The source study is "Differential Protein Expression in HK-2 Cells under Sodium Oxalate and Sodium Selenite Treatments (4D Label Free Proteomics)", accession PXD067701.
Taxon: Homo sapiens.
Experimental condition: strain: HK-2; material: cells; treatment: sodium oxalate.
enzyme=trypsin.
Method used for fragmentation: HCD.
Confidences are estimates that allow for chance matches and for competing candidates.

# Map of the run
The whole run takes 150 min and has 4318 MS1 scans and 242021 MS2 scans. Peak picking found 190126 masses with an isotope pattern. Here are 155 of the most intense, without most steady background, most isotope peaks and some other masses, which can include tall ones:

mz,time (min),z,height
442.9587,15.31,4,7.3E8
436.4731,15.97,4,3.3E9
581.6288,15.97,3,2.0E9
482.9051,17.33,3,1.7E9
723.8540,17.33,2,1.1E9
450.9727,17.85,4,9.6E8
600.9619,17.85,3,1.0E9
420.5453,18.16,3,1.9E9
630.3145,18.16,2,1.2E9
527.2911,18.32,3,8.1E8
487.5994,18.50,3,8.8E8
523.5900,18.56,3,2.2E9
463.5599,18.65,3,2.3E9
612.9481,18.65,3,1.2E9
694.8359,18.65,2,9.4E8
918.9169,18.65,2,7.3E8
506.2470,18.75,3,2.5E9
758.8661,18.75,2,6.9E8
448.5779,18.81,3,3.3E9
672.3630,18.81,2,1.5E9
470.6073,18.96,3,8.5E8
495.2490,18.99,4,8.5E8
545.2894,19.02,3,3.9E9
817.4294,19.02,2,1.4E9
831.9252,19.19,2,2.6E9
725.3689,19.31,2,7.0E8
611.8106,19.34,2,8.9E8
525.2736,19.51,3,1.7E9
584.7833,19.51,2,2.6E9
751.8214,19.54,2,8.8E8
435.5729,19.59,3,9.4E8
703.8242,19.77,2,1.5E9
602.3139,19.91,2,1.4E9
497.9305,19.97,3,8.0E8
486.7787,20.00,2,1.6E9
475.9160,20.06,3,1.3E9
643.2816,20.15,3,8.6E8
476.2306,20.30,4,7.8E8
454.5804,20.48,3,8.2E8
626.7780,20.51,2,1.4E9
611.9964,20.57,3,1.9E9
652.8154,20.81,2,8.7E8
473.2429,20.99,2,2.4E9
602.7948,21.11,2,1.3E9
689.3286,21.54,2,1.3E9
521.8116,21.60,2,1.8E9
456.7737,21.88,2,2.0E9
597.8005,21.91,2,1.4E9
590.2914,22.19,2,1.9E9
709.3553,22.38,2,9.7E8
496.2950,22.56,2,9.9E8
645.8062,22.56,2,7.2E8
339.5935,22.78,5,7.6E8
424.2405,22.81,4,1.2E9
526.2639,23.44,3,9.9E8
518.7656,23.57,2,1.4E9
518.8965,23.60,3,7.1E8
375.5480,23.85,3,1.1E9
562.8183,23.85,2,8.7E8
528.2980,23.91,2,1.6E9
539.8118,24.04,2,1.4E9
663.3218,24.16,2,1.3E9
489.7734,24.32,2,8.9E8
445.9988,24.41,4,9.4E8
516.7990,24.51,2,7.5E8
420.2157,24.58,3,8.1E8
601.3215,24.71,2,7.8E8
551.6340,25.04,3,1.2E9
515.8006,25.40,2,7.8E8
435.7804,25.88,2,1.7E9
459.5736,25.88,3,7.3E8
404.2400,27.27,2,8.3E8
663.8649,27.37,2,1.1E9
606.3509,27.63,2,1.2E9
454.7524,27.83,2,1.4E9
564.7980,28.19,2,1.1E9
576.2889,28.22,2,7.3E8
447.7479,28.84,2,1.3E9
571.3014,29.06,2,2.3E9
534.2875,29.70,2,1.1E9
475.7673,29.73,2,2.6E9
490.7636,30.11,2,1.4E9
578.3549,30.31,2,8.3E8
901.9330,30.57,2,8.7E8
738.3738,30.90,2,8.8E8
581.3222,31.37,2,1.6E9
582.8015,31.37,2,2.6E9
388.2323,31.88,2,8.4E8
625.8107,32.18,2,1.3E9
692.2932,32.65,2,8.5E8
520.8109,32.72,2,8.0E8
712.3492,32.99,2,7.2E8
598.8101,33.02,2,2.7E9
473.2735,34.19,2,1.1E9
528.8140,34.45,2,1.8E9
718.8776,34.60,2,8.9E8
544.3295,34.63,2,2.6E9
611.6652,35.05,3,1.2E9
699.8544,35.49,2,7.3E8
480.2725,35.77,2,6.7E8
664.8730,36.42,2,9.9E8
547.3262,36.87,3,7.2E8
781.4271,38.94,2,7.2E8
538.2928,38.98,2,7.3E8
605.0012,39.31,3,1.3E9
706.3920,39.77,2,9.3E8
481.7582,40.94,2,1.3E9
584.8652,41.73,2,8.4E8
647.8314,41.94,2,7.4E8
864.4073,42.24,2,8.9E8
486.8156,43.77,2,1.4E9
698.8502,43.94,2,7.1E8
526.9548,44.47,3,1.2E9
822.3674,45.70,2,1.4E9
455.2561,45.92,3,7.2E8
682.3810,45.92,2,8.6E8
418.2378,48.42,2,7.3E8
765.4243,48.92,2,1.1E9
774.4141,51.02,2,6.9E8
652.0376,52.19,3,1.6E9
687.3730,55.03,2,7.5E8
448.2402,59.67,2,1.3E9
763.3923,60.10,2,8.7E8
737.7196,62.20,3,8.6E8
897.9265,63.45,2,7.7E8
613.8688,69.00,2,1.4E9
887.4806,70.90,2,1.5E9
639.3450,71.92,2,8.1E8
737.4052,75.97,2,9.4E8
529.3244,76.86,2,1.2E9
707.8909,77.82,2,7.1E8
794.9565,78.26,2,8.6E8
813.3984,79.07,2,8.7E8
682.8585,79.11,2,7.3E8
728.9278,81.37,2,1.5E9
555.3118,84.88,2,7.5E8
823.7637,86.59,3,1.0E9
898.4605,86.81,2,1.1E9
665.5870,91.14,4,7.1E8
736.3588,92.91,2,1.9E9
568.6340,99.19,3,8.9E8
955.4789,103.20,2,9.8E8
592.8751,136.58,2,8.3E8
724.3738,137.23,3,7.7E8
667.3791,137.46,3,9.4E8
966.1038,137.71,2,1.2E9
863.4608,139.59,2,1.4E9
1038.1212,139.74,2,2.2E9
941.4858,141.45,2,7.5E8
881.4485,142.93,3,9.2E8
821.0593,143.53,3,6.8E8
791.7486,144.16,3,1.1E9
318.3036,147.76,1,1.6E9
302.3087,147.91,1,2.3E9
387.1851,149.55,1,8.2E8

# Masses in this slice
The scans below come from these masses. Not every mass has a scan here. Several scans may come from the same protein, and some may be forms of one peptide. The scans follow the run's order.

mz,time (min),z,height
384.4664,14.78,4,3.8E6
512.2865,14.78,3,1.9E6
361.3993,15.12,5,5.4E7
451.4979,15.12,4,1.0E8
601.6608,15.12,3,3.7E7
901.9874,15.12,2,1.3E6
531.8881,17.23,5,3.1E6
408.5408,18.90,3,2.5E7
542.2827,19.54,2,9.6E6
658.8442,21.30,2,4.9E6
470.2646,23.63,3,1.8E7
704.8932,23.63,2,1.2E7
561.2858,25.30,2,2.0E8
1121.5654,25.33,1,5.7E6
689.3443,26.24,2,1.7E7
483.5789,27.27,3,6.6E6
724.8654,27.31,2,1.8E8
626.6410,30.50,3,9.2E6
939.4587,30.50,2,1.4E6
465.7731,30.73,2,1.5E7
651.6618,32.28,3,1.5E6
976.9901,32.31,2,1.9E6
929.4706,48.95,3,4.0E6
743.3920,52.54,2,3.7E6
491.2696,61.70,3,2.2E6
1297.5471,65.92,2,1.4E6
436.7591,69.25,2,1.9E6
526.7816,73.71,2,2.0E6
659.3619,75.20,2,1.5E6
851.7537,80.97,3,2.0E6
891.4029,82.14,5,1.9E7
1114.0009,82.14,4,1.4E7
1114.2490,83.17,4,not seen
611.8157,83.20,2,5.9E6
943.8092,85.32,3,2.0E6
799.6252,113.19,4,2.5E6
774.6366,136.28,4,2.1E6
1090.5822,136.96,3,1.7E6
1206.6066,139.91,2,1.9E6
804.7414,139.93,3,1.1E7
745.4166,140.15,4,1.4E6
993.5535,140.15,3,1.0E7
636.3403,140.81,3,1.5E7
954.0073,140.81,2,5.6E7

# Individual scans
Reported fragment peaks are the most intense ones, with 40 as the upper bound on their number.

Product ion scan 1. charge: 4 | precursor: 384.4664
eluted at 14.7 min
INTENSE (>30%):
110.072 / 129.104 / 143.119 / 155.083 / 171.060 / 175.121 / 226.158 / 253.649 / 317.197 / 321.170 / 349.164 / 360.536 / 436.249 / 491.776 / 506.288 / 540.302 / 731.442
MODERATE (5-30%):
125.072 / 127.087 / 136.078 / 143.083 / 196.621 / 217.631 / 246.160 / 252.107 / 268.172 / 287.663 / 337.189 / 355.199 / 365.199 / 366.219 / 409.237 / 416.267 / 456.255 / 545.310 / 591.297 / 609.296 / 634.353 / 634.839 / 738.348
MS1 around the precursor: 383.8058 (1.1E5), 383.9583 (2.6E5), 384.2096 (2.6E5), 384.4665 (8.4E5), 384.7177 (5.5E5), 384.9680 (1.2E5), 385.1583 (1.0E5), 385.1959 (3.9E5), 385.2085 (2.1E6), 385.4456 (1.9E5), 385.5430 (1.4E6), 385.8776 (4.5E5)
Assigned peaks: 175.121 is y1 +R; 409.237 is y3 +PH; 506.288 is y4 +P; 253.649 is y4++; 731.442 is y6 +PK; 366.219 is y6++; 491.776 is y9++ +GGH; 540.302 is y10++ +P; 360.536 is y10+++; 634.353 is y12++ +ST; 155.083 is b2 +PG; 268.172 is b3 +L; 355.199 is b4 +S; 456.255 is b5 +T; 337.189 is b4-H2O; 127.087 is a2; 226.158 is internal-PK; 349.164 is internal-PGGH; 110.072 is immonium H
ID: PGLSTPGGHPKPPHR (confidence 99%)
Protein: Splicing factor, proline- and glutamine-rich (SFPQ, P23246)

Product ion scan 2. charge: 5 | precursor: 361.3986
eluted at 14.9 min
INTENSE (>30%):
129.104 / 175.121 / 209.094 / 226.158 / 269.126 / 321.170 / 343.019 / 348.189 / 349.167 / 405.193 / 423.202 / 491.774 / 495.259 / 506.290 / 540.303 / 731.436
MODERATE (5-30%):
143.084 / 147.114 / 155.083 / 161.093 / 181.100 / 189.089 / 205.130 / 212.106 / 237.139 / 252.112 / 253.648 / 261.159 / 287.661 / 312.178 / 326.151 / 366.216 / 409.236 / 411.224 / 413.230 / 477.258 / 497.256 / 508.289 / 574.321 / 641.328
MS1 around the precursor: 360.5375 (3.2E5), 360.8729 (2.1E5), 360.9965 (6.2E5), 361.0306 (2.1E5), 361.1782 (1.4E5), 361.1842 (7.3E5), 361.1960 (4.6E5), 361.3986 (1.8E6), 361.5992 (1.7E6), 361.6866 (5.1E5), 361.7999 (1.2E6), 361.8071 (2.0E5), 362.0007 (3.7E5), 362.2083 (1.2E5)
Relative to scan 1, the neutral mass is about 268.12 Da heavier. Recurring here: that scan's y1, y3, y4, y4++, y6, y6++, y9++ and y10++.
Assigned peaks: 175.121 is y1 +R; 312.178 is y2 +H; 409.236 is y3 +P; 506.290 is y4 +P; 253.648 is y4++; 731.436 is y6 +PK; 366.216 is y6++; 491.774 is y9++ +GGH; 540.303 is y10++ +P; 155.083 is b2 +PG; 212.106 is b3 +G; 269.126 is b4 +G; 423.202 is b6 +PG; 405.193 is b6-H2O; 161.093 is internal-ST-CO; 189.089 is internal-ST; 226.158 is internal-PK; 252.112 is internal-GGH; 349.167 is internal-PGGH
ID: PGGGPGLSTPGGHPKPPHR (confidence 99%)
Protein: Splicing factor, proline- and glutamine-rich (SFPQ, P23246)

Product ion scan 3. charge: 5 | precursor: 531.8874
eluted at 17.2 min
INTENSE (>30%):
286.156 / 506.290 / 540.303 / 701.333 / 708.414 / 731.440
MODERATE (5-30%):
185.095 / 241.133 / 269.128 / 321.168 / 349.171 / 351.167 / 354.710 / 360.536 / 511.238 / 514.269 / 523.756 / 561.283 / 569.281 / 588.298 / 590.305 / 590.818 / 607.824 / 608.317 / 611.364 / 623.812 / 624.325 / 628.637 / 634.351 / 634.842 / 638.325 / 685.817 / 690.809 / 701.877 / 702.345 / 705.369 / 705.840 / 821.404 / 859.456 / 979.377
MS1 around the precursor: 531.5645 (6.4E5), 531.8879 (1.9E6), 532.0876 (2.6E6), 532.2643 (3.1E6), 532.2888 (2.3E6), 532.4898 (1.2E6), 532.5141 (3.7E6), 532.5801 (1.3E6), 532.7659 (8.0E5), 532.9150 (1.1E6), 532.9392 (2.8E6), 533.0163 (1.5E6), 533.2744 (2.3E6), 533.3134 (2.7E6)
Assigned peaks: 506.290 is y4; 731.440 is y6 +PK; 540.303 is y10++; 360.536 is y10+++; 634.351 is y12++ +ST; 286.156 is b3 +GGK(+43.01); 561.283 is b13++; 638.325 is b15++ +PG; 269.128 is b3-NH3
ID: GGK(+43.01)MPGGPKPGGGPGLSTPGGHPKPPHR (confidence 25%) or (+43.01)-GGKMPGGPKPGGGPGLSTPGGHPKPPHR (confidence 10%)
The doubt is over which residue is modified.
Protein: Splicing factor, proline- and glutamine-rich (SFPQ, P23246), if the peptide is right

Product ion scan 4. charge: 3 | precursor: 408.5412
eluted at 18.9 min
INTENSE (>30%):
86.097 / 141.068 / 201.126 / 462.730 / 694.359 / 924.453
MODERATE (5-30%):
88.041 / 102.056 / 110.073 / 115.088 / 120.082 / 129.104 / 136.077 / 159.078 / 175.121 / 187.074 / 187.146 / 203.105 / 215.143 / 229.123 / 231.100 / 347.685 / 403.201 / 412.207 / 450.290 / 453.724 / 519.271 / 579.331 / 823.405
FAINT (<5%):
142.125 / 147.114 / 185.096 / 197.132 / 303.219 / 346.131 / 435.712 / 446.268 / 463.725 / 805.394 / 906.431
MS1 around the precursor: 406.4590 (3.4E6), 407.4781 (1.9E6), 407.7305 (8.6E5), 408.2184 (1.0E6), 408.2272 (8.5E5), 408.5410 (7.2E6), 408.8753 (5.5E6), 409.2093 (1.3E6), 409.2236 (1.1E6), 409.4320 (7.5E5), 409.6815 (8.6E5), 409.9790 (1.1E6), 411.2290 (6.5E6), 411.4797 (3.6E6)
Assigned peaks: 175.121 is y1 +R; 303.219 is y2 +K; 450.290 is y3 +F; 579.331 is y4 +E; 694.359 is y5 +D; 347.685 is y5++; 823.405 is y6 +E; 412.207 is y6++; 924.453 is y7 +T; 462.730 is y7++; 519.271 is y8++ +I; 187.074 is b2 +AD; 805.394 is y6-H2O; 403.201 is y6-H2O++; 453.724 is y7-H2O++; 159.078 is a2; 187.146 is internal-IT-CO; 197.132 is internal-IT-H2O; 201.126 is internal-DI-CO; 203.105 is internal-TE-CO; 215.143 is internal-IT; 229.123 is internal-DI; 231.100 is internal-TE; 346.131 is internal-TED; 86.097 is immonium L/I; 88.041 is immonium D; 102.056 is immonium E; 120.082 is immonium F
ID: ADITEDEFKR (confidence 99%)
Protein: Splicing factor, proline- and glutamine-rich (SFPQ, P23246)

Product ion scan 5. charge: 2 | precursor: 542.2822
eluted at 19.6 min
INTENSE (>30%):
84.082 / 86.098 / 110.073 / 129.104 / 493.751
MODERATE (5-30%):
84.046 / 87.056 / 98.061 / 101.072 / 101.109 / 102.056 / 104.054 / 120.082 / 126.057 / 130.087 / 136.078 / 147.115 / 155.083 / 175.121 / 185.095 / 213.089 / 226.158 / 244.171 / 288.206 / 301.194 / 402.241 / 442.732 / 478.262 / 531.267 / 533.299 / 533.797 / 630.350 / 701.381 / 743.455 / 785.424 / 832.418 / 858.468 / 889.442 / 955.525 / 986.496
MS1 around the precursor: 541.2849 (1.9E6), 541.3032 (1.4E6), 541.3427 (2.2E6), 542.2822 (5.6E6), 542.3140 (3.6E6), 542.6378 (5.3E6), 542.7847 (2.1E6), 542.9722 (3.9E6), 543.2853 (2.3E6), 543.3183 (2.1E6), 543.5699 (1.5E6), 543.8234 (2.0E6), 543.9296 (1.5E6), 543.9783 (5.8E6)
Assigned peaks: 175.121 is y1 +R; 531.267 is y4 +NQN; 701.381 is y6 +GL; 832.418 is y7 +M; 889.442 is y8 +G; 986.496 is y9 +P; 493.751 is y9++; 84.046 is immonium Q-NH3; 86.098 is immonium L/I; 87.056 is immonium N; 101.072 is immonium Q; 104.054 is immonium M
ID: PPGMGLNQNR (confidence 99%)
Protein: Splicing factor, proline- and glutamine-rich (SFPQ, P23246)

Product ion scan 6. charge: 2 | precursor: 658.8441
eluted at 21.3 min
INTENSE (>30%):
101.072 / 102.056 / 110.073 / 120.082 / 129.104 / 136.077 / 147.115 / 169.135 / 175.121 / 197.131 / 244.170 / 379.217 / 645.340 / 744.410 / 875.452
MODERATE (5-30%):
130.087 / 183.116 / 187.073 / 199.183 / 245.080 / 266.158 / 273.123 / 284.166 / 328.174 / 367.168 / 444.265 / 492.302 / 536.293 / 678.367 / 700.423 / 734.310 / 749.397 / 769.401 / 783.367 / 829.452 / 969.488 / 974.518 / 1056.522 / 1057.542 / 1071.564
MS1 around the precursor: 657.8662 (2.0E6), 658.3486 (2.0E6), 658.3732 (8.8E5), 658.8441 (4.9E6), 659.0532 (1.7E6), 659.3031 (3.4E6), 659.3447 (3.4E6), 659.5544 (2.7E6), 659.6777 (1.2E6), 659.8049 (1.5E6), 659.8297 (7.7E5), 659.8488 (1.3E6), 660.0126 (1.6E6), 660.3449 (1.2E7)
Assigned peaks: 175.121 is y1 +R; 444.265 is y4 +PAT; 645.340 is y6 +SN; 744.410 is y7 +V; 875.452 is y8 +M; 974.518 is y9 +V; 1071.564 is y10 +P; 536.293 is y10++; 284.166 is internal-SPV; 328.174 is internal-PVM
ID: ASSPVMVSNPATR (confidence 99%)
Protein: Host cell factor 1 (HCFC1, P51610)

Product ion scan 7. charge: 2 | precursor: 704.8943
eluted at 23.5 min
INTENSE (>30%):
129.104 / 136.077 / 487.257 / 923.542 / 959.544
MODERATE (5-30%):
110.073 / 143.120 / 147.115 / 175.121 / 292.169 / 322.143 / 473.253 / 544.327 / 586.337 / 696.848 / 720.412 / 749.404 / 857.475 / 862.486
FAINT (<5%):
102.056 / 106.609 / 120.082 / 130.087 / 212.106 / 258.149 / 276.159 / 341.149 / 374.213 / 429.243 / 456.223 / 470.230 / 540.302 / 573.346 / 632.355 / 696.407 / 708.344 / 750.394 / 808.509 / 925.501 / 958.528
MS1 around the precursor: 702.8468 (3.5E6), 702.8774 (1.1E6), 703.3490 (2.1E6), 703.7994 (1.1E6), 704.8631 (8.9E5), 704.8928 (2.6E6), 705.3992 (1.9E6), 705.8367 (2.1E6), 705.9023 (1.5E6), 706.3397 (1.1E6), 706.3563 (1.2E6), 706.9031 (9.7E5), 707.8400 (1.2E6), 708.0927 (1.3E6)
Assigned peaks: 175.121 is y1 +R; 473.253 is y4 +PSN; 586.337 is y5 +I; 749.404 is y6 +Y; 862.486 is y7 +L; 959.544 is y8 +P; 544.327 is y9++ +K; 322.143 is b3 +TGY; 456.223 is y4-NH3; 292.169 is internal-YK; 374.213 is internal-PLY; 136.077 is immonium Y
ID: TGYKPLYIPSNR (confidence 99%)
Protein: Glucosidase 2 subunit beta (PRKCSH, P14314)

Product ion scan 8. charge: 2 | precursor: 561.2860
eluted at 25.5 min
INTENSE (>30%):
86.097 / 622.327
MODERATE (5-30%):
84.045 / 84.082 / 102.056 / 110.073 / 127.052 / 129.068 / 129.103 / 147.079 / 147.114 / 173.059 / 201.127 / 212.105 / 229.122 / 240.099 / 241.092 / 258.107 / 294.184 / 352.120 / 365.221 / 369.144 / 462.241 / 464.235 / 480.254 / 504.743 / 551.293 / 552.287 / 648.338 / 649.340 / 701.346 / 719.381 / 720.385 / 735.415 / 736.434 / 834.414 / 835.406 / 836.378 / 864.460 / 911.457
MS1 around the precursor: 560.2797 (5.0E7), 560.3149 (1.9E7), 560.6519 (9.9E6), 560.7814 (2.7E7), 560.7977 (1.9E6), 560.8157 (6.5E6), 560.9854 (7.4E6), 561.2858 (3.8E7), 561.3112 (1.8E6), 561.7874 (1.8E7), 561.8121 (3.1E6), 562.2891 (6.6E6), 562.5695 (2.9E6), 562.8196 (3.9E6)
Assigned peaks: 147.114 is y1 +K; 294.184 is y2 +F; 365.221 is y3 +A; 480.254 is y4 +D; 551.293 is y5 +A; 622.327 is y6 +A; 735.415 is y7 +L; 864.460 is y8 +E; 258.107 is b2 +EQ; 129.103 is y1-H2O; 462.241 is y4-H2O; 240.099 is b2-H2O; 369.144 is b3-H2O; 102.056 is a1; 552.287 is p-H2O++; 84.045 is immonium E-H2O; 84.082 is immonium K-NH3; 86.097 is immonium L/I
ID: EQELAADAFK (confidence 99%)
Protein: Glucosidase 2 subunit beta (PRKCSH, P14314)

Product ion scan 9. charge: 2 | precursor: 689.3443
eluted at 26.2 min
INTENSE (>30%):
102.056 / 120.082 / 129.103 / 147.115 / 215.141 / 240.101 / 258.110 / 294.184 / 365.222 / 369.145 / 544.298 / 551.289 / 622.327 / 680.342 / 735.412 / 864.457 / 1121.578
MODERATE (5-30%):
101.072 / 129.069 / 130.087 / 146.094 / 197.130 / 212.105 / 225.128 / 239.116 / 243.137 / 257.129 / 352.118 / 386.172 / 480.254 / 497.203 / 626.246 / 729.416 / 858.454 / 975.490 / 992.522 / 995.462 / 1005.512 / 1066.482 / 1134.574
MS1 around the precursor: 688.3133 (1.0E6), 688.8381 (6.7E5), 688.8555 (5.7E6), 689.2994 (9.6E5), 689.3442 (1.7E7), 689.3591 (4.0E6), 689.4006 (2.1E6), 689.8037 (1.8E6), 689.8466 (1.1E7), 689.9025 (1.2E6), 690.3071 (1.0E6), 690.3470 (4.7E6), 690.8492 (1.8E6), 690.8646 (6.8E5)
Relative to scan 8, this peptide measures about 256.12 Da heavier. Shared peaks include scan 8's y1, y2, y3, y4, y5, y6, y7 and y8.
Assigned peaks: 147.115 is y1 +K; 294.184 is y2 +F; 365.222 is y3 +A; 480.254 is y4 +D; 551.289 is y5 +A; 622.327 is y6 +A; 735.412 is y7 +L; 864.457 is y8 +E; 992.522 is y9 +Q; 257.129 is b2 +QQ; 386.172 is b3 +E; 129.103 is y1-H2O; 130.087 is y1-NH3; 975.490 is y9-NH3; 239.116 is b2-H2O; 240.101 is b2-NH3; 369.145 is b3-NH3; 497.203 is b4-NH3; 626.246 is b5-NH3; 995.462 is b9-H2O; 101.072 is a1; 680.342 is p-H2O++; 215.141 is internal-EL-CO; 225.128 is internal-EL-H2O; 243.137 is internal-EL; 258.110 is internal-QE; 102.056 is immonium E; 120.082 is immonium F
ID: QQEQELAADAFK (confidence 99%)
Protein: Glucosidase 2 subunit beta (PRKCSH, P14314)

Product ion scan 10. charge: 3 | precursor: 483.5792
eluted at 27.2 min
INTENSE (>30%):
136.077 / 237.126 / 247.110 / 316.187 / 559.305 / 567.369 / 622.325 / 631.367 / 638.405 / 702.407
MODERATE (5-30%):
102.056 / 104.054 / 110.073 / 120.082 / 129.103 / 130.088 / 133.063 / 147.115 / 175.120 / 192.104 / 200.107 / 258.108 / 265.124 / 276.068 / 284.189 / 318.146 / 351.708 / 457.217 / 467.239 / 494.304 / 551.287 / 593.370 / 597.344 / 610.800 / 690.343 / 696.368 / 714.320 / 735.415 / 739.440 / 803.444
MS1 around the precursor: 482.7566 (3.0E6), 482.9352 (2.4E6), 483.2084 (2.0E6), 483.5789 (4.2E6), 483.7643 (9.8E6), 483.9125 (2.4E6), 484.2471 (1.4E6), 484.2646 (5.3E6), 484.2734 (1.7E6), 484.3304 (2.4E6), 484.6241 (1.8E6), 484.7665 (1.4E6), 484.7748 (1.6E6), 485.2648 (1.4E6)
Compared with scan 9, the neutral mass is about 71.04 Da heavier. Recurring here: that scan's y1, y5, y6 and y7. Moved by the same mass: scan 9's b3 to 457.217 (b4 here).
Assigned peaks: 147.115 is y1 +K; 551.287 is y5; 622.325 is y6 +A; 735.415 is y7 +L; 200.107 is b2 +AQ; 457.217 is b4 +QE; 714.320 is b6 +QE; 129.103 is y1-H2O; 130.088 is y1-NH3; 102.056 is immonium E; 120.082 is immonium F
ID: AQQEQELAADAFK (confidence 90%)
Protein: Glucosidase 2 subunit beta (PRKCSH, P14314)

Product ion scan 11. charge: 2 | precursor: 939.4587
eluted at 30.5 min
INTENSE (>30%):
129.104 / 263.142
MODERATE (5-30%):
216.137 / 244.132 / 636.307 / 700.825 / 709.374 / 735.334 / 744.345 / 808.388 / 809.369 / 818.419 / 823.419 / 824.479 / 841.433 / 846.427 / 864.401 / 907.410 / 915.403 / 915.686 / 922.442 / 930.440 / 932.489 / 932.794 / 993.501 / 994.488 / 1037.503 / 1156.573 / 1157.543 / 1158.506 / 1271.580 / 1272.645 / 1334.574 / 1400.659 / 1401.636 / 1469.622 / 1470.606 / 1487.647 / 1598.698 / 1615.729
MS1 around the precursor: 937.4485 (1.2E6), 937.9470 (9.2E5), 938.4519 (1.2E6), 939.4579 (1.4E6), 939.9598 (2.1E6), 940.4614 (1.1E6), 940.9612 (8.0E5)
Assigned peaks: 263.142 is y2 +PF; 244.132 is b3 +GVS; 709.374 is b7; 846.427 is b8 +H; 993.501 is b9 +F; 1156.573 is b10 +Y; 1271.580 is b11 +D; 636.307 is b11++; 1400.659 is b12 +E; 700.825 is b12++; 1487.647 is b13 +S; 744.345 is b13++; 1615.729 is b14 +K; 808.388 is b14++; 809.369 is y13-NH3++; 1469.622 is b13-H2O; 1470.606 is b13-NH3; 735.334 is b13-H2O++; 1598.698 is b14-NH3; 129.104 is a2; 216.137 is a3; 930.440 is p-H2O++
ID: GVSLTNHHFYDESKPF (confidence 99%)
Protein: Glucosidase 2 subunit beta (PRKCSH, P14314)

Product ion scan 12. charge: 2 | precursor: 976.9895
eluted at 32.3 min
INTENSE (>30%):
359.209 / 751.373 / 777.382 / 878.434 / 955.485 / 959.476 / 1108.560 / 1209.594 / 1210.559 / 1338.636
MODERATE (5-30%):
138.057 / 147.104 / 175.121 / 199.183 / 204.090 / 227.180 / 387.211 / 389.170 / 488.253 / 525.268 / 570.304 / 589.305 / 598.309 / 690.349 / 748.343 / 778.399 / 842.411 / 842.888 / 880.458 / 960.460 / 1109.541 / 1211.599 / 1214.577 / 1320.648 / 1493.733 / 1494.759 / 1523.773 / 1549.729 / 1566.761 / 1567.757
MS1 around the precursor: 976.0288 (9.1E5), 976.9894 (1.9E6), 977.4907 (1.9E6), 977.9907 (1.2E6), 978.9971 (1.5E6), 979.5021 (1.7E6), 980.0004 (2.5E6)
Assigned peaks: 175.121 is y1 +R; 359.209 is y3 +PS; 488.253 is y4 +E; 589.305 is y5 +T; 690.349 is y6 +T; 777.382 is y7 +S; 878.434 is y8 +T; 1209.594 is y11 +TMV; 1338.636 is y12 +E; 1566.761 is y14 +GK(+43.01); 227.180 is b2 +LL; 387.211 is b3 +C(+57.02); 1549.729 is y14-NH3; 598.309 is b5-NH3; 199.183 is a2; 1567.757 is y14 iso1
ID: LLC(+57.02)GK(+43.01)ETMVTSTTEPSR (confidence 90%)
Protein: Glucosidase 2 subunit beta (PRKCSH, P14314)

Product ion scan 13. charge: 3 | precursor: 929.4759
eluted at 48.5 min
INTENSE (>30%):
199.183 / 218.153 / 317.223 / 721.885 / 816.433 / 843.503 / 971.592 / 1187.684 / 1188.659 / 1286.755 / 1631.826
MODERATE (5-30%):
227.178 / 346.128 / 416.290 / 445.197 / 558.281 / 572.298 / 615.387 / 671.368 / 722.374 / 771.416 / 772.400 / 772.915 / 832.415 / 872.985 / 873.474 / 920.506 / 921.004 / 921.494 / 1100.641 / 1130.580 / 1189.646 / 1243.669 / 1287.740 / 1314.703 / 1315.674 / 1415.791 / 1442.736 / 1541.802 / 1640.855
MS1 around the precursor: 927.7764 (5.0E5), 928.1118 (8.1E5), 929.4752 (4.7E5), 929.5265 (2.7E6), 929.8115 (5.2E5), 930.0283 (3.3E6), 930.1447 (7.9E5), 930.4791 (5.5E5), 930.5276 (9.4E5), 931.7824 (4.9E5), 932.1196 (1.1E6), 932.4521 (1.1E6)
Assigned peaks: 832.415 is y15++; 445.197 is b4
ID: QQSTTLSTLYPSTSSLLTNHQHEGR (confidence 60%)
Protein: Signal transducing adapter molecule 1 (STAM, Q92783), if the peptide is right

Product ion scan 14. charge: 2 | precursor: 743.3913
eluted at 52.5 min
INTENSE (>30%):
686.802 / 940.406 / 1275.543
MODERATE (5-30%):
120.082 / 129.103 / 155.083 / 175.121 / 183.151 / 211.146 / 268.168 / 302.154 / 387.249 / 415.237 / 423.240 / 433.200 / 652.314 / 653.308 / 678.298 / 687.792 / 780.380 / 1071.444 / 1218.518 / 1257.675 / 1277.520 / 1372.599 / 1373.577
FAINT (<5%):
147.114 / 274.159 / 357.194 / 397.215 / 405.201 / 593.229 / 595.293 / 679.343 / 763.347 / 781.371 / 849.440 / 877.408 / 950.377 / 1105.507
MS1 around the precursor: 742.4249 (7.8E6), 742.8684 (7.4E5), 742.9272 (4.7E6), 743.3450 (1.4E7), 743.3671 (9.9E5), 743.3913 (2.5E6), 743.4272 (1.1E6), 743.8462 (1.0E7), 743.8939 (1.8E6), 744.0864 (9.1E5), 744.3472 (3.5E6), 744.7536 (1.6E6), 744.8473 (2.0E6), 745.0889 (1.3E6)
Assigned peaks: 147.114 is y1 +K; 415.237 is y4 +PGN; 877.408 is y8; 1105.507 is y10 +EV; 211.146 is b2 +IP; 129.103 is y1-H2O; 183.151 is a2; 120.082 is immonium F
ID: IPAVEVFEGEPGNK (confidence 50%)
Protein: Peroxiredoxin-5, mitochondrial (PRDX5, P30044), if the peptide is right

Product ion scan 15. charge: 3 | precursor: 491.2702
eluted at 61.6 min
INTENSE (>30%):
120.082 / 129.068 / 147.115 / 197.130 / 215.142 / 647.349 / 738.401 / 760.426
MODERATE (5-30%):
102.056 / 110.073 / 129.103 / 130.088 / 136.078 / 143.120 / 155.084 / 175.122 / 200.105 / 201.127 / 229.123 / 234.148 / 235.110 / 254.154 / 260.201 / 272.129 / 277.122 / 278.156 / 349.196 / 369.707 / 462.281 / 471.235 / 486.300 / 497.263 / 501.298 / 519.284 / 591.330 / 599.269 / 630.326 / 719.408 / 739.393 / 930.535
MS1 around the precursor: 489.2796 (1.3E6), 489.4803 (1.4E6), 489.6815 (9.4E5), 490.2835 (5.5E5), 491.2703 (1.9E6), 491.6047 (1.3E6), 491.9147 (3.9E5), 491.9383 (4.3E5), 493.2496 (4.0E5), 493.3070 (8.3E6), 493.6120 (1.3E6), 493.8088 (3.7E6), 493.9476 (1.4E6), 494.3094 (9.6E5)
Assigned peaks: 147.115 is y1 +K; 234.148 is y2 +S; 519.284 is y5 +DAV; 647.349 is y6 +Q; 760.426 is y7 +L; 930.535 is y9 +GI; 501.298 is y10++ +A; 129.068 is b2 +GA; 200.105 is b3 +A; 129.103 is y1-H2O; 130.088 is y1-NH3; 630.326 is y6-NH3; 272.129 is internal-AAE; 102.056 is immonium E
ID: GAAAEAAGILQDAVSK (confidence 99%)
Protein: Huntingtin-interacting protein 1-related protein (HIP1R, O75146)

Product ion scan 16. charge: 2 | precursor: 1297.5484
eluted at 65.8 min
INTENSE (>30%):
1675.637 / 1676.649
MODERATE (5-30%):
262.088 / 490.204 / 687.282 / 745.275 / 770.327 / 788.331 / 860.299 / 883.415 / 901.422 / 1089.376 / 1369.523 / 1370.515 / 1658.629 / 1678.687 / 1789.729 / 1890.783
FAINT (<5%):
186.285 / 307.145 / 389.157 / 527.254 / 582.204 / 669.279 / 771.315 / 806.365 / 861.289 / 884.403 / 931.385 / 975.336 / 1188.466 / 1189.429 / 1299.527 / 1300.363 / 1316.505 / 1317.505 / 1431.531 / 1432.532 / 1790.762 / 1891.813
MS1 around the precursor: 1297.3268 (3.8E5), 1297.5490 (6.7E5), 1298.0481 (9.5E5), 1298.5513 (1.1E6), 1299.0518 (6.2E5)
Assigned peaks: 307.145 is y2 +C(+57.02)K; 582.204 is y4 +C(+57.02)D; 745.275 is y5 +Y; 860.299 is y6 +D; 975.336 is y7 +D; 1089.376 is y8 +N; 1188.466 is y9 +V; 1316.505 is y10 +Q; 1431.531 is y11 +D; 1675.637 is y13 +PF; 262.088 is b2 +TC(+57.02); 490.204 is b4 +LD; 1658.629 is y13-NH3; 687.282 is b7-H2O; 788.331 is b8-H2O; 901.422 is b9-H2O; 1317.505 is y10 iso1; 1432.532 is y11 iso1
ID: TC(+57.02)LDGSATIPFDQVNDDYC(+57.02)DC(+57.02)K (confidence 99%)
Protein: Glucosidase 2 subunit beta (PRKCSH, P14314)

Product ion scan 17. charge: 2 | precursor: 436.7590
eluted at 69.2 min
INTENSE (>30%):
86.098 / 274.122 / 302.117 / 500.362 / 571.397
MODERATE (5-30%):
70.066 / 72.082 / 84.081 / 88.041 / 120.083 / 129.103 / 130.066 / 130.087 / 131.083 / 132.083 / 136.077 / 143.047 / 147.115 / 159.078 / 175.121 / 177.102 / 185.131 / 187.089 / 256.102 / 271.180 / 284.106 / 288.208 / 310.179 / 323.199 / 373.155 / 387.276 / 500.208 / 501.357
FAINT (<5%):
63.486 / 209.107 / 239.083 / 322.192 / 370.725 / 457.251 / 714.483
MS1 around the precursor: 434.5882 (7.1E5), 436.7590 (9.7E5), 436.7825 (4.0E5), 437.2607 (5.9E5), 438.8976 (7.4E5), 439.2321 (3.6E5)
Assigned peaks: 175.121 is y1 +R; 288.208 is y2 +I; 387.276 is y3 +V; 500.362 is y4 +I; 571.397 is y5 +A; 302.117 is b2 +DW; 373.155 is b3 +A; 271.180 is y2-NH3; 284.106 is b2-H2O; 88.041 is a1; 274.122 is a2; 185.131 is internal-AI; 72.082 is immonium V; 86.098 is immonium L/I
ID: DWAIVIR (confidence 99%)
Protein: Dedicator of cytokinesis protein 7 (DOCK7, Q96N67)

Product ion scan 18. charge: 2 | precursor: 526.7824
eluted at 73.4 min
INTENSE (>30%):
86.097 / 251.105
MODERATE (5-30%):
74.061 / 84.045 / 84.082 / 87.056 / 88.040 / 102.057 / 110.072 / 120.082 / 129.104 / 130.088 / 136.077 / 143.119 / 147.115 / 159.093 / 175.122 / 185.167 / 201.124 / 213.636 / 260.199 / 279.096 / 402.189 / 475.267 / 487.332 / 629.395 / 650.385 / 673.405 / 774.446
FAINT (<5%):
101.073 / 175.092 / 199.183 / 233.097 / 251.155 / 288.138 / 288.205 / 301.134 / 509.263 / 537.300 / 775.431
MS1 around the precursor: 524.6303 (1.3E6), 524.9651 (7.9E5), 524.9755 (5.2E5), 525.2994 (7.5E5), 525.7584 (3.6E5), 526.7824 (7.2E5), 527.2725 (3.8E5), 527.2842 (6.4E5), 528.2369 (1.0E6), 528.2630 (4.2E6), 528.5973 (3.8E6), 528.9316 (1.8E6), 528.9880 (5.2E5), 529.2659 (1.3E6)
Assigned peaks: 147.115 is y1 +K; 260.199 is y2 +L; 487.332 is y4 +NL; 673.405 is y5 +W; 774.446 is y6 +T; 279.096 is b2 +DY; 129.104 is y1-H2O; 130.088 is y1-NH3; 88.040 is a1; 251.105 is a2; 288.138 is internal-TW; 301.134 is internal-WN; 74.061 is immonium T; 84.082 is immonium K-NH3; 86.097 is immonium L/I; 87.056 is immonium N; 136.077 is immonium Y; 159.093 is immonium W
ID: DYTWNLLK (confidence 98%)
Protein: Tyrosine-protein phosphatase non-receptor type 12 (PTPN12, Q05209)

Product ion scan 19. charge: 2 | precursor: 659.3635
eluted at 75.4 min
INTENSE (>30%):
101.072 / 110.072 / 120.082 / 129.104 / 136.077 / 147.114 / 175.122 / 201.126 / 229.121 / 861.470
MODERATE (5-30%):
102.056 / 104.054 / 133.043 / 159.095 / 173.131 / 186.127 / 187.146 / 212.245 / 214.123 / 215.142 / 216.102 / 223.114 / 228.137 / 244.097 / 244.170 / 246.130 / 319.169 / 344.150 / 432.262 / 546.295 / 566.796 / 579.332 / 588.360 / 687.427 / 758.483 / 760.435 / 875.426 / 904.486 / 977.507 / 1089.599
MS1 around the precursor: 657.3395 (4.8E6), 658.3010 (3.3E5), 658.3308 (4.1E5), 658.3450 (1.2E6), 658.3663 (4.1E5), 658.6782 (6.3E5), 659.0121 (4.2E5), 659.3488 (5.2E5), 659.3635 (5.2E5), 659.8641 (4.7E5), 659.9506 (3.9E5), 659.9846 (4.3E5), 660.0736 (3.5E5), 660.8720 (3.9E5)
Assigned peaks: 175.122 is y1 +R; 319.169 is y3 +SG; 432.262 is y4 +I; 546.295 is y5 +N; 760.435 is y7 +TL; 861.470 is y8 +T; 1089.599 is y10 +DL; 229.121 is b2 +DI; 344.150 is b3 +D; 201.126 is a2
ID: DIDLTTLNISGR (confidence 99%)
Protein: GA-binding protein alpha chain (GABPA, Q06546)

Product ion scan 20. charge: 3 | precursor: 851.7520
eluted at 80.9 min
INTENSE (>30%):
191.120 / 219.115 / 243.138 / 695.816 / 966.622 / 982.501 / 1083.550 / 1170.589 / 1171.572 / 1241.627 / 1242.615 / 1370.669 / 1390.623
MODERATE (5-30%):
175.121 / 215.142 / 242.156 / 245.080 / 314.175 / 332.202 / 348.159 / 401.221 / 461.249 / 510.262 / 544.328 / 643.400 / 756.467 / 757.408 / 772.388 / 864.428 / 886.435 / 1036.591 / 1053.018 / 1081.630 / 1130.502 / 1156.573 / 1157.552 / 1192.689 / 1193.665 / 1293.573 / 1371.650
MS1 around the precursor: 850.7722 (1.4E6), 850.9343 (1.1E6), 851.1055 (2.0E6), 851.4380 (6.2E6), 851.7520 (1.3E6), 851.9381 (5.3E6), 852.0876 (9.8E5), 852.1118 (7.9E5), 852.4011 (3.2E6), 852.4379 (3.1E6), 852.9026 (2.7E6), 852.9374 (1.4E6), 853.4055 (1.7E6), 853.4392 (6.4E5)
Assigned peaks: 175.121 is y1 +R; 401.221 is y3 +PE
ID: LQC(+57.02)SLDAHEIC(+57.02)LQDIQLDPER (confidence 60%)
Protein: GA-binding protein alpha chain (GABPA, Q06546), if the peptide is right

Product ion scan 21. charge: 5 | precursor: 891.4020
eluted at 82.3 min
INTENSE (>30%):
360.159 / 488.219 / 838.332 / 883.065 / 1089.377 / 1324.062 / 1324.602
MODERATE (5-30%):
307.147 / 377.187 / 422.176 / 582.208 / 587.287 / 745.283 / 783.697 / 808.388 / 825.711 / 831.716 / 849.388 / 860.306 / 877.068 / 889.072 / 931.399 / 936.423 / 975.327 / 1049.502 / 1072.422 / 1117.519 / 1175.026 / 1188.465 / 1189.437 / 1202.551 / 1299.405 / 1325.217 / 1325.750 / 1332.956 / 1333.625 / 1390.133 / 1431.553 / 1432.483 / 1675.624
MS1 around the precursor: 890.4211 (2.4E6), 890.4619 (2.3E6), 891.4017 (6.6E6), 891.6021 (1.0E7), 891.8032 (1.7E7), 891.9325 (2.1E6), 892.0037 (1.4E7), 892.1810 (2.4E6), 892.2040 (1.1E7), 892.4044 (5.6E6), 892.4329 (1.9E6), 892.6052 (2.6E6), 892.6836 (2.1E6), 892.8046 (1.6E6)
Relative to scan 16, the neutral mass is about 1858.89 Da heavier. The peaks in common include that scan's y4, y5, y6, y7, y8, y9, y11 and y13.
Assigned peaks: 307.147 is y2 +C(+57.02)K; 422.176 is y3 +D; 582.208 is y4 +C(+57.02); 745.283 is y5 +Y; 860.306 is y6 +D; 975.327 is y7 +D; 1089.377 is y8 +N; 1188.465 is y9 +V; 1431.553 is y11 +DQ; 1675.624 is y13 +PF; 838.332 is y13++; 808.388 is b14++; 1117.519 is b19++; 1175.026 is b20++ +D; 783.697 is b20+++; 831.716 is b22+++ +GS; 889.072 is b24+++ +AT; 1324.602 is b24-NH3++; 360.159 is internal-PFD; 488.219 is internal-PFDQ; 587.287 is internal-PFDQV
ID: GVSLTNHHFYDESKPFTC(+57.02)LDGSATIPFDQVNDDYC(+57.02)DC(+57.02)K (confidence 90%)
Protein: Glucosidase 2 subunit beta (PRKCSH, P14314)

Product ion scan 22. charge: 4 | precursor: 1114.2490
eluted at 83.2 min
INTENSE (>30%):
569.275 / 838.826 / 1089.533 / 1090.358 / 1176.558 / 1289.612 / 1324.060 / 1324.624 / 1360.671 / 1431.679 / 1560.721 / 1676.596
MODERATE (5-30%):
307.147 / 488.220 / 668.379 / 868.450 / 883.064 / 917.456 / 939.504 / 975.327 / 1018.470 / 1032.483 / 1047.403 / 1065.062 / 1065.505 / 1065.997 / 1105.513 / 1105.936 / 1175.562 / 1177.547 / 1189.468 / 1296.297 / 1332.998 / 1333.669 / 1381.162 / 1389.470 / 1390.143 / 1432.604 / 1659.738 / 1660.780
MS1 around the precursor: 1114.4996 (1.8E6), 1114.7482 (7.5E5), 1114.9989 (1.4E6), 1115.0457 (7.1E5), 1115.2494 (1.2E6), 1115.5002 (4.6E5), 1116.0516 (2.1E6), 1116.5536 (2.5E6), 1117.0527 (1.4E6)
Compared with scan 21, this peptide measures about 0.99 Da heavier. Recurring here: that scan's y2 and y7. Shifted by that mass, divided by the ion's charge: scan 21's y8 to 1090.358, y13++ to 838.826.
Assigned peaks: 307.147 is y2 +C(+57.02)K; 975.327 is y7; 1090.358 is y8 +N(+0.98); 838.826 is y13++; 1381.162 is b25-NH3++; 1560.721 is b28-NH3++; 488.220 is internal-PFDQ
ID: GVSLTNHHFYDESKPFTC(+57.02)LDGSATIPFDQVN(+0.98)DDYC(+57.02)DC(+57.02)K (confidence 60%)
Protein: Glucosidase 2 subunit beta (PRKCSH, P14314), if the peptide is right

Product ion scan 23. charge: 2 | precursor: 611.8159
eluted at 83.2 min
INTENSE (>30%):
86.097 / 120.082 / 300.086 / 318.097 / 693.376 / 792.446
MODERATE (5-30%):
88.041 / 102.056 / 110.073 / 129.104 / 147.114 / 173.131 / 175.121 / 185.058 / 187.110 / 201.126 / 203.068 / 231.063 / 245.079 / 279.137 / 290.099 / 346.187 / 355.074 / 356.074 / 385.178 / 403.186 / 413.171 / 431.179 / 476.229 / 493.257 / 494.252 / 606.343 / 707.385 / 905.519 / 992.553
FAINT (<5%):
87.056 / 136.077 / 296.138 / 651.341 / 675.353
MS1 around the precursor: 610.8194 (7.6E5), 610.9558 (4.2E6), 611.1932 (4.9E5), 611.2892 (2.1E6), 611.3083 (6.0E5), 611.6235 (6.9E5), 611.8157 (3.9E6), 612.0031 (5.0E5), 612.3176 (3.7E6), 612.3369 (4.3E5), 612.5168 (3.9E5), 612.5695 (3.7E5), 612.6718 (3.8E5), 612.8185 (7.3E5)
Assigned peaks: 175.121 is y1 +R; 346.187 is y3 +GN; 493.257 is y4 +F; 606.343 is y5 +I; 693.376 is y6 +S; 792.446 is y7 +V; 231.063 is b2 +DD; 318.097 is b3 +S; 431.179 is b4 +L; 476.229 is y4-NH3; 300.086 is b3-H2O; 413.171 is b4-H2O; 88.041 is a1; 203.068 is a2; 290.099 is a3; 403.186 is a4; 173.131 is internal-SL-CO; 187.110 is internal-VS; 201.126 is internal-SL; 86.097 is immonium L/I; 87.056 is immonium N; 120.082 is immonium F
ID: DDSLVSIFGNR (confidence 99%)
Protein: Peroxiredoxin-5, mitochondrial (PRDX5, P30044)

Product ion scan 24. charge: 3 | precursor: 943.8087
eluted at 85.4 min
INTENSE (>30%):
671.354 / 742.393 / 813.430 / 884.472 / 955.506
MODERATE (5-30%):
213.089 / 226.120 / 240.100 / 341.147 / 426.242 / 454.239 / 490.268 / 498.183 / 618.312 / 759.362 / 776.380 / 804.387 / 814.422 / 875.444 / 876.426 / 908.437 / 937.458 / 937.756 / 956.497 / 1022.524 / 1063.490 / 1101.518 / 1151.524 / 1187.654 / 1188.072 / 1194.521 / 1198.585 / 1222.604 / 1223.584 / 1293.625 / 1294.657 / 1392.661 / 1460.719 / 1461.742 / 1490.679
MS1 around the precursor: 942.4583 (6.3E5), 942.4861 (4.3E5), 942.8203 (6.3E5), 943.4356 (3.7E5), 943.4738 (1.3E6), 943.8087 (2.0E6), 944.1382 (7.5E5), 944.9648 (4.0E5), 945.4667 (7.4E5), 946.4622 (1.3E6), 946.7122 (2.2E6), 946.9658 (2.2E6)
Assigned peaks: 875.444 is y9; 1063.490 is y11 +MG; 776.380 is b7; 213.089 is b2-H2O
ID: TERFGQGGAGPVGGQGPRGMGPGTPAGYGR (confidence 60%)
Protein: Splicing factor, proline- and glutamine-rich (SFPQ, P23246), if the peptide is right

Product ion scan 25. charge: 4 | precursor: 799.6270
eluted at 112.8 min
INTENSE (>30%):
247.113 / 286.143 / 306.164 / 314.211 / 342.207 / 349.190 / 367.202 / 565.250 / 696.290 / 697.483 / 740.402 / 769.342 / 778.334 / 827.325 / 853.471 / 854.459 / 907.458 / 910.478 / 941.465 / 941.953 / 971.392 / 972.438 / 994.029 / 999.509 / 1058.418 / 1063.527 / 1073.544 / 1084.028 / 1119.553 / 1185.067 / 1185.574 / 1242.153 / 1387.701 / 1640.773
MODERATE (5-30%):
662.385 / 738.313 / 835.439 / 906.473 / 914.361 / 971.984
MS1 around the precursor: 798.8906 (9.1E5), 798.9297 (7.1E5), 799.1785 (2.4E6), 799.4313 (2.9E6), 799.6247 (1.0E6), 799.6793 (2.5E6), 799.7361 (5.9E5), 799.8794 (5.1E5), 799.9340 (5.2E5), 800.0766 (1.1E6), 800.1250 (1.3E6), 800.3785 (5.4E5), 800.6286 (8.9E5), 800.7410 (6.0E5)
Assigned peaks: 306.164 is y2 +MR; 565.250 is y5 +GSD; 696.290 is y6 +M; 827.325 is y7 +M; 914.361 is y8 +S; 971.392 is y9 +G; 1058.418 is y10 +S; 778.334 is y15++; 853.471 is b10; 910.478 is b11 +G; 1073.544 is b12 +Y; 1387.701 is b15 +EAN; 769.342 is y15-H2O++; 367.202 is internal-PPAT
ID: FPPLGGGGGIGYEANPGVPPATMSGSMMGSDMR (confidence 90%)
Protein: Splicing factor, proline- and glutamine-rich (SFPQ, P23246)

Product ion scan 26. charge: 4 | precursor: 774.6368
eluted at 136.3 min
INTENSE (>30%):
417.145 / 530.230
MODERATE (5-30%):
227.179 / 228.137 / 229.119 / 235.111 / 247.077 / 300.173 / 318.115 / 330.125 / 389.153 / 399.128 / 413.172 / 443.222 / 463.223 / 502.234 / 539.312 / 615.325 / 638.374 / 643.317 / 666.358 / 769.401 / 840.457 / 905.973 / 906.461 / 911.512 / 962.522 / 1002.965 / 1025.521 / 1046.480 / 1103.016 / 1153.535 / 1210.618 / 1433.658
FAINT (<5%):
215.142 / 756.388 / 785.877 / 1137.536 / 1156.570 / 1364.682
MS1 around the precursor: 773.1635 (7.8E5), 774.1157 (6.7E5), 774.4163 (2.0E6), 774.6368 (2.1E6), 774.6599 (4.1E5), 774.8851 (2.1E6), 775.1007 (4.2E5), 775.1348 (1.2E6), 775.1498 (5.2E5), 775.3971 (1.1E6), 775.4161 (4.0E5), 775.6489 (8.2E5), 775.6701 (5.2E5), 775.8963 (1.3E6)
Assigned peaks: 539.312 is y4; 638.374 is y5 +V; 769.401 is y6 +M; 840.457 is y7 +A; 1025.521 is y9 +NA; 1156.570 is y10 +M; 1433.658 is y12 +NY; 785.877 is y13++ +H; 1002.965 is y17++; 1046.480 is y18++ +S; 1103.016 is y19++ +L; 1153.535 is y20++ +T; 235.111 is b2 +AY; 463.223 is b4 +LD
ID: AYLDVDITLSSEAFHNYMNAAMVHINR (confidence 99%)
Protein: Reticulon-3 (RTN3, O95197)

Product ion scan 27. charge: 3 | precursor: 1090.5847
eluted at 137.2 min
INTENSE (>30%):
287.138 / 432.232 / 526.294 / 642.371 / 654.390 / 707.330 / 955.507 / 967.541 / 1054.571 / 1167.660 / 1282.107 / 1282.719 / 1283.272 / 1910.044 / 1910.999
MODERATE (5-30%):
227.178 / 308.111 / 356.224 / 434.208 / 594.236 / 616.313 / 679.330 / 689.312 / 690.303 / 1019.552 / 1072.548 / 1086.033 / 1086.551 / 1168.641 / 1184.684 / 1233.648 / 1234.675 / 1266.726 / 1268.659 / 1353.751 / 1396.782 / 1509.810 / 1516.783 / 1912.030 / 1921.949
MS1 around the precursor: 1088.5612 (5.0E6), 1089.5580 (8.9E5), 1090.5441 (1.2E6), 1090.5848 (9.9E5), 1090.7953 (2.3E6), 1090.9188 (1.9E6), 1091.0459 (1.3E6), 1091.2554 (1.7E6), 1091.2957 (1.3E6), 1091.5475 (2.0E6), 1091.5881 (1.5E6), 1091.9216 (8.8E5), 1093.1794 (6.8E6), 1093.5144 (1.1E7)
Assigned peaks: 432.232 is y4; 642.371 is y6 +PL; 967.541 is y9 +PEV; 1054.571 is y10 +S; 1167.660 is y11 +L; 1266.726 is y12 +V; 1353.751 is y13 +S; 1516.783 is y14 +Y; 1910.044 is y18; 955.507 is y18++; 1019.552 is y19++ +K; 1233.648 is y23++; 287.138 is b3 +TGQ; 434.208 is b4 +F; 594.236 is b5 +C(+57.02); 707.330 is b6 +L; 689.312 is b6-H2O; 690.303 is b6-NH3; 1086.551 is b10-NH3; 679.330 is a6; 308.111 is internal-FC(+57.02); 526.294 is internal-PVSLE; 654.390 is internal-PVSLEK
ID: TGQFC(+57.02)LPVSLEKPPQAYSVLSPEVPLPGMK (confidence 99%)
Protein: Dedicator of cytokinesis protein 7 (DOCK7, Q96N67)

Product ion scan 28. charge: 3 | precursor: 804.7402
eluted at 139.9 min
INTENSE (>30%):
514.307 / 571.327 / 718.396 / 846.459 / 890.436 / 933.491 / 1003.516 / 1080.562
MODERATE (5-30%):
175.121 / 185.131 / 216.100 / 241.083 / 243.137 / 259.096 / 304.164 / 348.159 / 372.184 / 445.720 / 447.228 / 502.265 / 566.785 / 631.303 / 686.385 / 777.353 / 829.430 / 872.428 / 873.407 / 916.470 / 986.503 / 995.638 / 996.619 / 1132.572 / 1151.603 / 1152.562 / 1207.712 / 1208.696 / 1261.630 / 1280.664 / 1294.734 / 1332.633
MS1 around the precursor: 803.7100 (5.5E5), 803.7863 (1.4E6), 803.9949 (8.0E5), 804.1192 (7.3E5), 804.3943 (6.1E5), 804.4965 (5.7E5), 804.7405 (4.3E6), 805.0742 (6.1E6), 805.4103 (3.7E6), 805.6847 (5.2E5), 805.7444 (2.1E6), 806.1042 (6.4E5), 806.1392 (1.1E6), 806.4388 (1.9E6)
Assigned peaks: 175.121 is y1 +R; 304.164 is y2 +E; 514.307 is y4 +PI; 571.327 is y5 +G; 718.396 is y6 +F; 846.459 is y7 +Q; 933.491 is y8 +S; 1080.562 is y9 +F; 1151.603 is y10 +A; 348.159 is b3 +SPY; 447.228 is b4 +V; 777.353 is b7 +SNE; 890.436 is b8 +L; 1003.516 is b9 +L; 1132.572 is b10 +E; 1261.630 is b11 +E; 1332.633 is b12 +A; 829.430 is y7-NH3; 916.470 is y8-NH3; 872.428 is b8-H2O; 873.407 is b8-NH3; 986.503 is b9-NH3; 216.100 is internal-SQ; 241.083 is internal-EE-H2O; 243.137 is internal-EL; 259.096 is internal-EE; 372.184 is internal-LEE
ID: SPYVSNELLEEAFSQFGPIER (confidence 98%)
Protein: Splicing factor, proline- and glutamine-rich (SFPQ, P23246)

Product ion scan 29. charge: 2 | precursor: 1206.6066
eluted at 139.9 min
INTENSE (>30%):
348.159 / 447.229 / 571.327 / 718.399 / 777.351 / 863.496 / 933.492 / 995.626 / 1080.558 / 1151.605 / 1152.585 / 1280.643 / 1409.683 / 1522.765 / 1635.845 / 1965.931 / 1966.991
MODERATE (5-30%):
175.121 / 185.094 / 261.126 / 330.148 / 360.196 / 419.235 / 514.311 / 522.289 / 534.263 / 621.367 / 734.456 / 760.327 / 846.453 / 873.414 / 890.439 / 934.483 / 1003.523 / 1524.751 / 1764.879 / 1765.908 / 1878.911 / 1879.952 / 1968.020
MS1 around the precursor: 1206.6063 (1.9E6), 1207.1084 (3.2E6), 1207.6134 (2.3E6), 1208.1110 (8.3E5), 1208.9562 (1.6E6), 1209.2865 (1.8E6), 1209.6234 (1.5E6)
The same neutral mass as scan 28, in a different charge state and at about the same time. Shared peaks include that scan's y1, y4, y5, y6, y7, y8, y9 and y10.
Assigned peaks: 175.121 is y1 +R; 514.311 is y4 +PIE; 571.327 is y5 +G; 718.399 is y6 +F; 846.453 is y7 +Q; 933.492 is y8 +S; 1080.558 is y9 +F; 1151.605 is y10 +A; 1280.643 is y11 +E; 1409.683 is y12 +E; 1522.765 is y13 +L; 1635.845 is y14 +L; 185.094 is b2 +SP; 348.159 is b3 +Y; 447.229 is b4 +V; 534.263 is b5 +S; 777.351 is b7 +NE; 890.439 is b8 +L; 1003.523 is b9 +L; 330.148 is b3-H2O; 760.327 is b7-NH3; 873.414 is b8-NH3; 419.235 is a4; 261.126 is internal-PY; 360.196 is internal-PYV
ID: SPYVSNELLEEAFSQFGPIER (confidence 99%)
Protein: Splicing factor, proline- and glutamine-rich (SFPQ, P23246)

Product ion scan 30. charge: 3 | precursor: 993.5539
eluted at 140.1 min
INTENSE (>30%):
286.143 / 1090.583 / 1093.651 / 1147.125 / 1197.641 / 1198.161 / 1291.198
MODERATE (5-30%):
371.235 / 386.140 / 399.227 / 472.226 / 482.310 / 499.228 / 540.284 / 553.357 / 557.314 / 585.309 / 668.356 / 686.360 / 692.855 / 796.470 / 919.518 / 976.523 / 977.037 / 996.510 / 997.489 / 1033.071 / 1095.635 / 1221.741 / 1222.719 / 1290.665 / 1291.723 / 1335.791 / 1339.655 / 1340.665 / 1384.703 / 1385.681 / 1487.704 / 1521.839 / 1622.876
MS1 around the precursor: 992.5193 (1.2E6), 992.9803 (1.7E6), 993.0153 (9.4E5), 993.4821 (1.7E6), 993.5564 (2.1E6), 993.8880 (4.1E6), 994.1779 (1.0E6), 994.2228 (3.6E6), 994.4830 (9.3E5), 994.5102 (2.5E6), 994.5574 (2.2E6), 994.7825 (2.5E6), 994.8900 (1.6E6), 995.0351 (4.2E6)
Assigned peaks: 482.310 is y4; 796.470 is y8; 1093.651 is y11 +PSL; 1221.741 is y12 +K; 1335.791 is y13 +N; 1521.839 is y14 +W; 1622.876 is y15 +T; 976.523 is y18++ +DTL; 1033.071 is y19++ +I; 1090.583 is y20++ +D; 1147.125 is y21++ +L; 1197.641 is y22++ +T; 286.143 is b3 +LGD; 399.227 is b4 +L; 585.309 is b5 +W; 686.360 is b6 +T; 557.314 is a5
ID: LGDLWTLDIDTLTWNKPSLSGVAPLPR (confidence 99%)
Protein: Host cell factor 1 (HCFC1, P51610)

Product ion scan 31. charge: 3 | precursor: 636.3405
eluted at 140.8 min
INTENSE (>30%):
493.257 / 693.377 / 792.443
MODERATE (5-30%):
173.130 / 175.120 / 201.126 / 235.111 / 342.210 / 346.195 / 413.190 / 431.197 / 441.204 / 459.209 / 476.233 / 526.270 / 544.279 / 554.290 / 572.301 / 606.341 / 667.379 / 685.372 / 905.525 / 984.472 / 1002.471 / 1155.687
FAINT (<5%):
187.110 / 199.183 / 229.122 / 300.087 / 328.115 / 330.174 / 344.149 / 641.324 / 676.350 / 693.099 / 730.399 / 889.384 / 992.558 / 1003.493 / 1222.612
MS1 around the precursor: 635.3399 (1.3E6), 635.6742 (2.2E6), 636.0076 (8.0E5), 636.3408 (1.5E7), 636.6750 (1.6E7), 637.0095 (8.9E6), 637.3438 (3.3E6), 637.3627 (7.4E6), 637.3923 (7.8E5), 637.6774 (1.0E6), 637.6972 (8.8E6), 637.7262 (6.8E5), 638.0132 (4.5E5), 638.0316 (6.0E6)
Compared with scan 23, the neutral mass is about 684.38 Da heavier. The peaks in common include scan 23's y1, y4, y5, y6 and y7. Shifted by that mass: that scan's b3 to 1002.471 (b9 here).
Assigned peaks: 175.120 is y1 +R; 493.257 is y4 +FGN; 606.341 is y5 +I; 693.377 is y6 +S; 792.443 is y7 +V; 905.525 is y8 +L; 992.558 is y9 +S; 554.290 is y10++ +D; 1222.612 is y11 +D; 459.209 is b4; 572.301 is b5 +L; 685.372 is b6 +L; 1002.471 is b9 +DDS; 476.233 is y4-NH3; 676.350 is y6-NH3; 328.115 is b3-H2O; 441.204 is b4-H2O; 667.379 is b6-H2O; 984.472 is b9-H2O; 173.130 is internal-SL-CO; 187.110 is internal-VS; 201.126 is internal-SL; 229.122 is internal-DL; 344.149 is internal-LDD
ID: ETDLLLDDSLVSIFGNR (confidence 99%)
Protein: Peroxiredoxin-5, mitochondrial (PRDX5, P30044)

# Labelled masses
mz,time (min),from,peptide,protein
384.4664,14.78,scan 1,PGLSTPGGHPKPPHR,SFPQ
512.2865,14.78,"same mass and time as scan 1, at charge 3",PGLSTPGGHPKPPHR,SFPQ
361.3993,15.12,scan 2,PGGGPGLSTPGGHPKPPHR,SFPQ
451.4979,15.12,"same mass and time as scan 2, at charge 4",PGGGPGLSTPGGHPKPPHR,SFPQ
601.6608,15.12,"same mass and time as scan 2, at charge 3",PGGGPGLSTPGGHPKPPHR,SFPQ
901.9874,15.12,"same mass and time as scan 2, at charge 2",PGGGPGLSTPGGHPKPPHR,SFPQ
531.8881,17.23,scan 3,GGK(+43.01)MPGGPKPGGGPGLSTPGGHPKPPHR (only a guess),"SFPQ, if the peptide is right"
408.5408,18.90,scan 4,ADITEDEFKR,SFPQ
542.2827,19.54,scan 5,PPGMGLNQNR,SFPQ
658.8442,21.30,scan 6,ASSPVMVSNPATR,HCFC1
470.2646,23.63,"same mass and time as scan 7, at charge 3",TGYKPLYIPSNR,PRKCSH
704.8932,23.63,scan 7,TGYKPLYIPSNR,PRKCSH
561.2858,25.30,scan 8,EQELAADAFK,PRKCSH
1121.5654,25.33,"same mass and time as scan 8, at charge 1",EQELAADAFK,PRKCSH
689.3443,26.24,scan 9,QQEQELAADAFK,PRKCSH
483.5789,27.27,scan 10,AQQEQELAADAFK,PRKCSH
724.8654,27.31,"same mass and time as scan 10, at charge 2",AQQEQELAADAFK,PRKCSH
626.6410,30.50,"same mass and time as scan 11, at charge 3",GVSLTNHHFYDESKPF,PRKCSH
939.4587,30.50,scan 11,GVSLTNHHFYDESKPF,PRKCSH
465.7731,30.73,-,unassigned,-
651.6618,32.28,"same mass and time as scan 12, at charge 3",LLC(+57.02)GK(+43.01)ETMVTSTTEPSR,PRKCSH
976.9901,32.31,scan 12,LLC(+57.02)GK(+43.01)ETMVTSTTEPSR,PRKCSH
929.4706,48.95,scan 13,QQSTTLSTLYPSTSSLLTNHQHEGR (uncertain),"STAM, if the peptide is right"
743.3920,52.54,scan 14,IPAVEVFEGEPGNK (uncertain),"PRDX5, if the peptide is right"
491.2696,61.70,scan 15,GAAAEAAGILQDAVSK,HIP1R
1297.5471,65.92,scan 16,TC(+57.02)LDGSATIPFDQVNDDYC(+57.02)DC(+57.02)K,PRKCSH
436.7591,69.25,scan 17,DWAIVIR,DOCK7
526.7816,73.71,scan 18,DYTWNLLK,PTPN12
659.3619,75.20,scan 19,DIDLTTLNISGR,GABPA
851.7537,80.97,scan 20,LQC(+57.02)SLDAHEIC(+57.02)LQDIQLDPER (uncertain),"GABPA, if the peptide is right"
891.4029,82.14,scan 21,GVSLTNHHFYDESKPFTC(+57.02)LDGSATIPFDQVNDDYC(+57.02)DC(+57.02)K,PRKCSH
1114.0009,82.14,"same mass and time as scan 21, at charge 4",GVSLTNHHFYDESKPFTC(+57.02)LDGSATIPFDQVNDDYC(+57.02)DC(+57.02)K,PRKCSH
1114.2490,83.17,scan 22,GVSLTNHHFYDESKPFTC(+57.02)LDGSATIPFDQVN(+0.98)DDYC(+57.02)DC(+57.02)K (uncertain),"PRKCSH, if the peptide is right"
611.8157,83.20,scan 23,DDSLVSIFGNR,PRDX5
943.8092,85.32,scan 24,TERFGQGGAGPVGGQGPRGMGPGTPAGYGR (uncertain),"SFPQ, if the peptide is right"
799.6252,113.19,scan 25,FPPLGGGGGIGYEANPGVPPATMSGSMMGSDMR,SFPQ
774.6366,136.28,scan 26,AYLDVDITLSSEAFHNYMNAAMVHINR,RTN3
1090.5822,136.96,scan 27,TGQFC(+57.02)LPVSLEKPPQAYSVLSPEVPLPGMK,DOCK7
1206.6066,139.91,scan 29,SPYVSNELLEEAFSQFGPIER,SFPQ
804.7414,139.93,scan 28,SPYVSNELLEEAFSQFGPIER,SFPQ
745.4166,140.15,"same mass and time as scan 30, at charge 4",LGDLWTLDIDTLTWNKPSLSGVAPLPR,HCFC1
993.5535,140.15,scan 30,LGDLWTLDIDTLTWNKPSLSGVAPLPR,HCFC1
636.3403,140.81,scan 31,ETDLLLDDSLVSIFGNR,PRDX5
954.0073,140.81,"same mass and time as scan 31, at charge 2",ETDLLLDDSLVSIFGNR,PRDX5

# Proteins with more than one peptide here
- Scans 1, 2, 4, 5, 25, 28 and 29: 6 peptides of Splicing factor, proline- and glutamine-rich (SFPQ, P23246). These scans cover residues 35-44, 218-236, 306-315, 379-399 and 631-663 of its 707 residues. Scans 3 and 24 may belong here too.
- Scans 6 and 30: 2 peptides of Host cell factor 1 (HCFC1, P51610). These scans cover residues 229-255 and 596-608 of its 2035 residues.
- Scans 7, 8, 9, 10, 11, 12, 16 and 21: 8 peptides of Glucosidase 2 subunit beta (PRKCSH, P14314). These scans cover residues 22-59, 80-91, 207-219 and 483-499 of its 528 residues. Scan 22 may belong here too.
- Scans 17 and 27: 2 peptides of Dedicator of cytokinesis protein 7 (DOCK7, Q96N67). These scans cover residues 123-129 and 682-711 of its 2140 residues.
- Scans 23 and 31: 2 peptides of Peroxiredoxin-5, mitochondrial (PRDX5, P30044). These scans cover residues 160-176 of its 214 residues. Scan 14 may belong here too.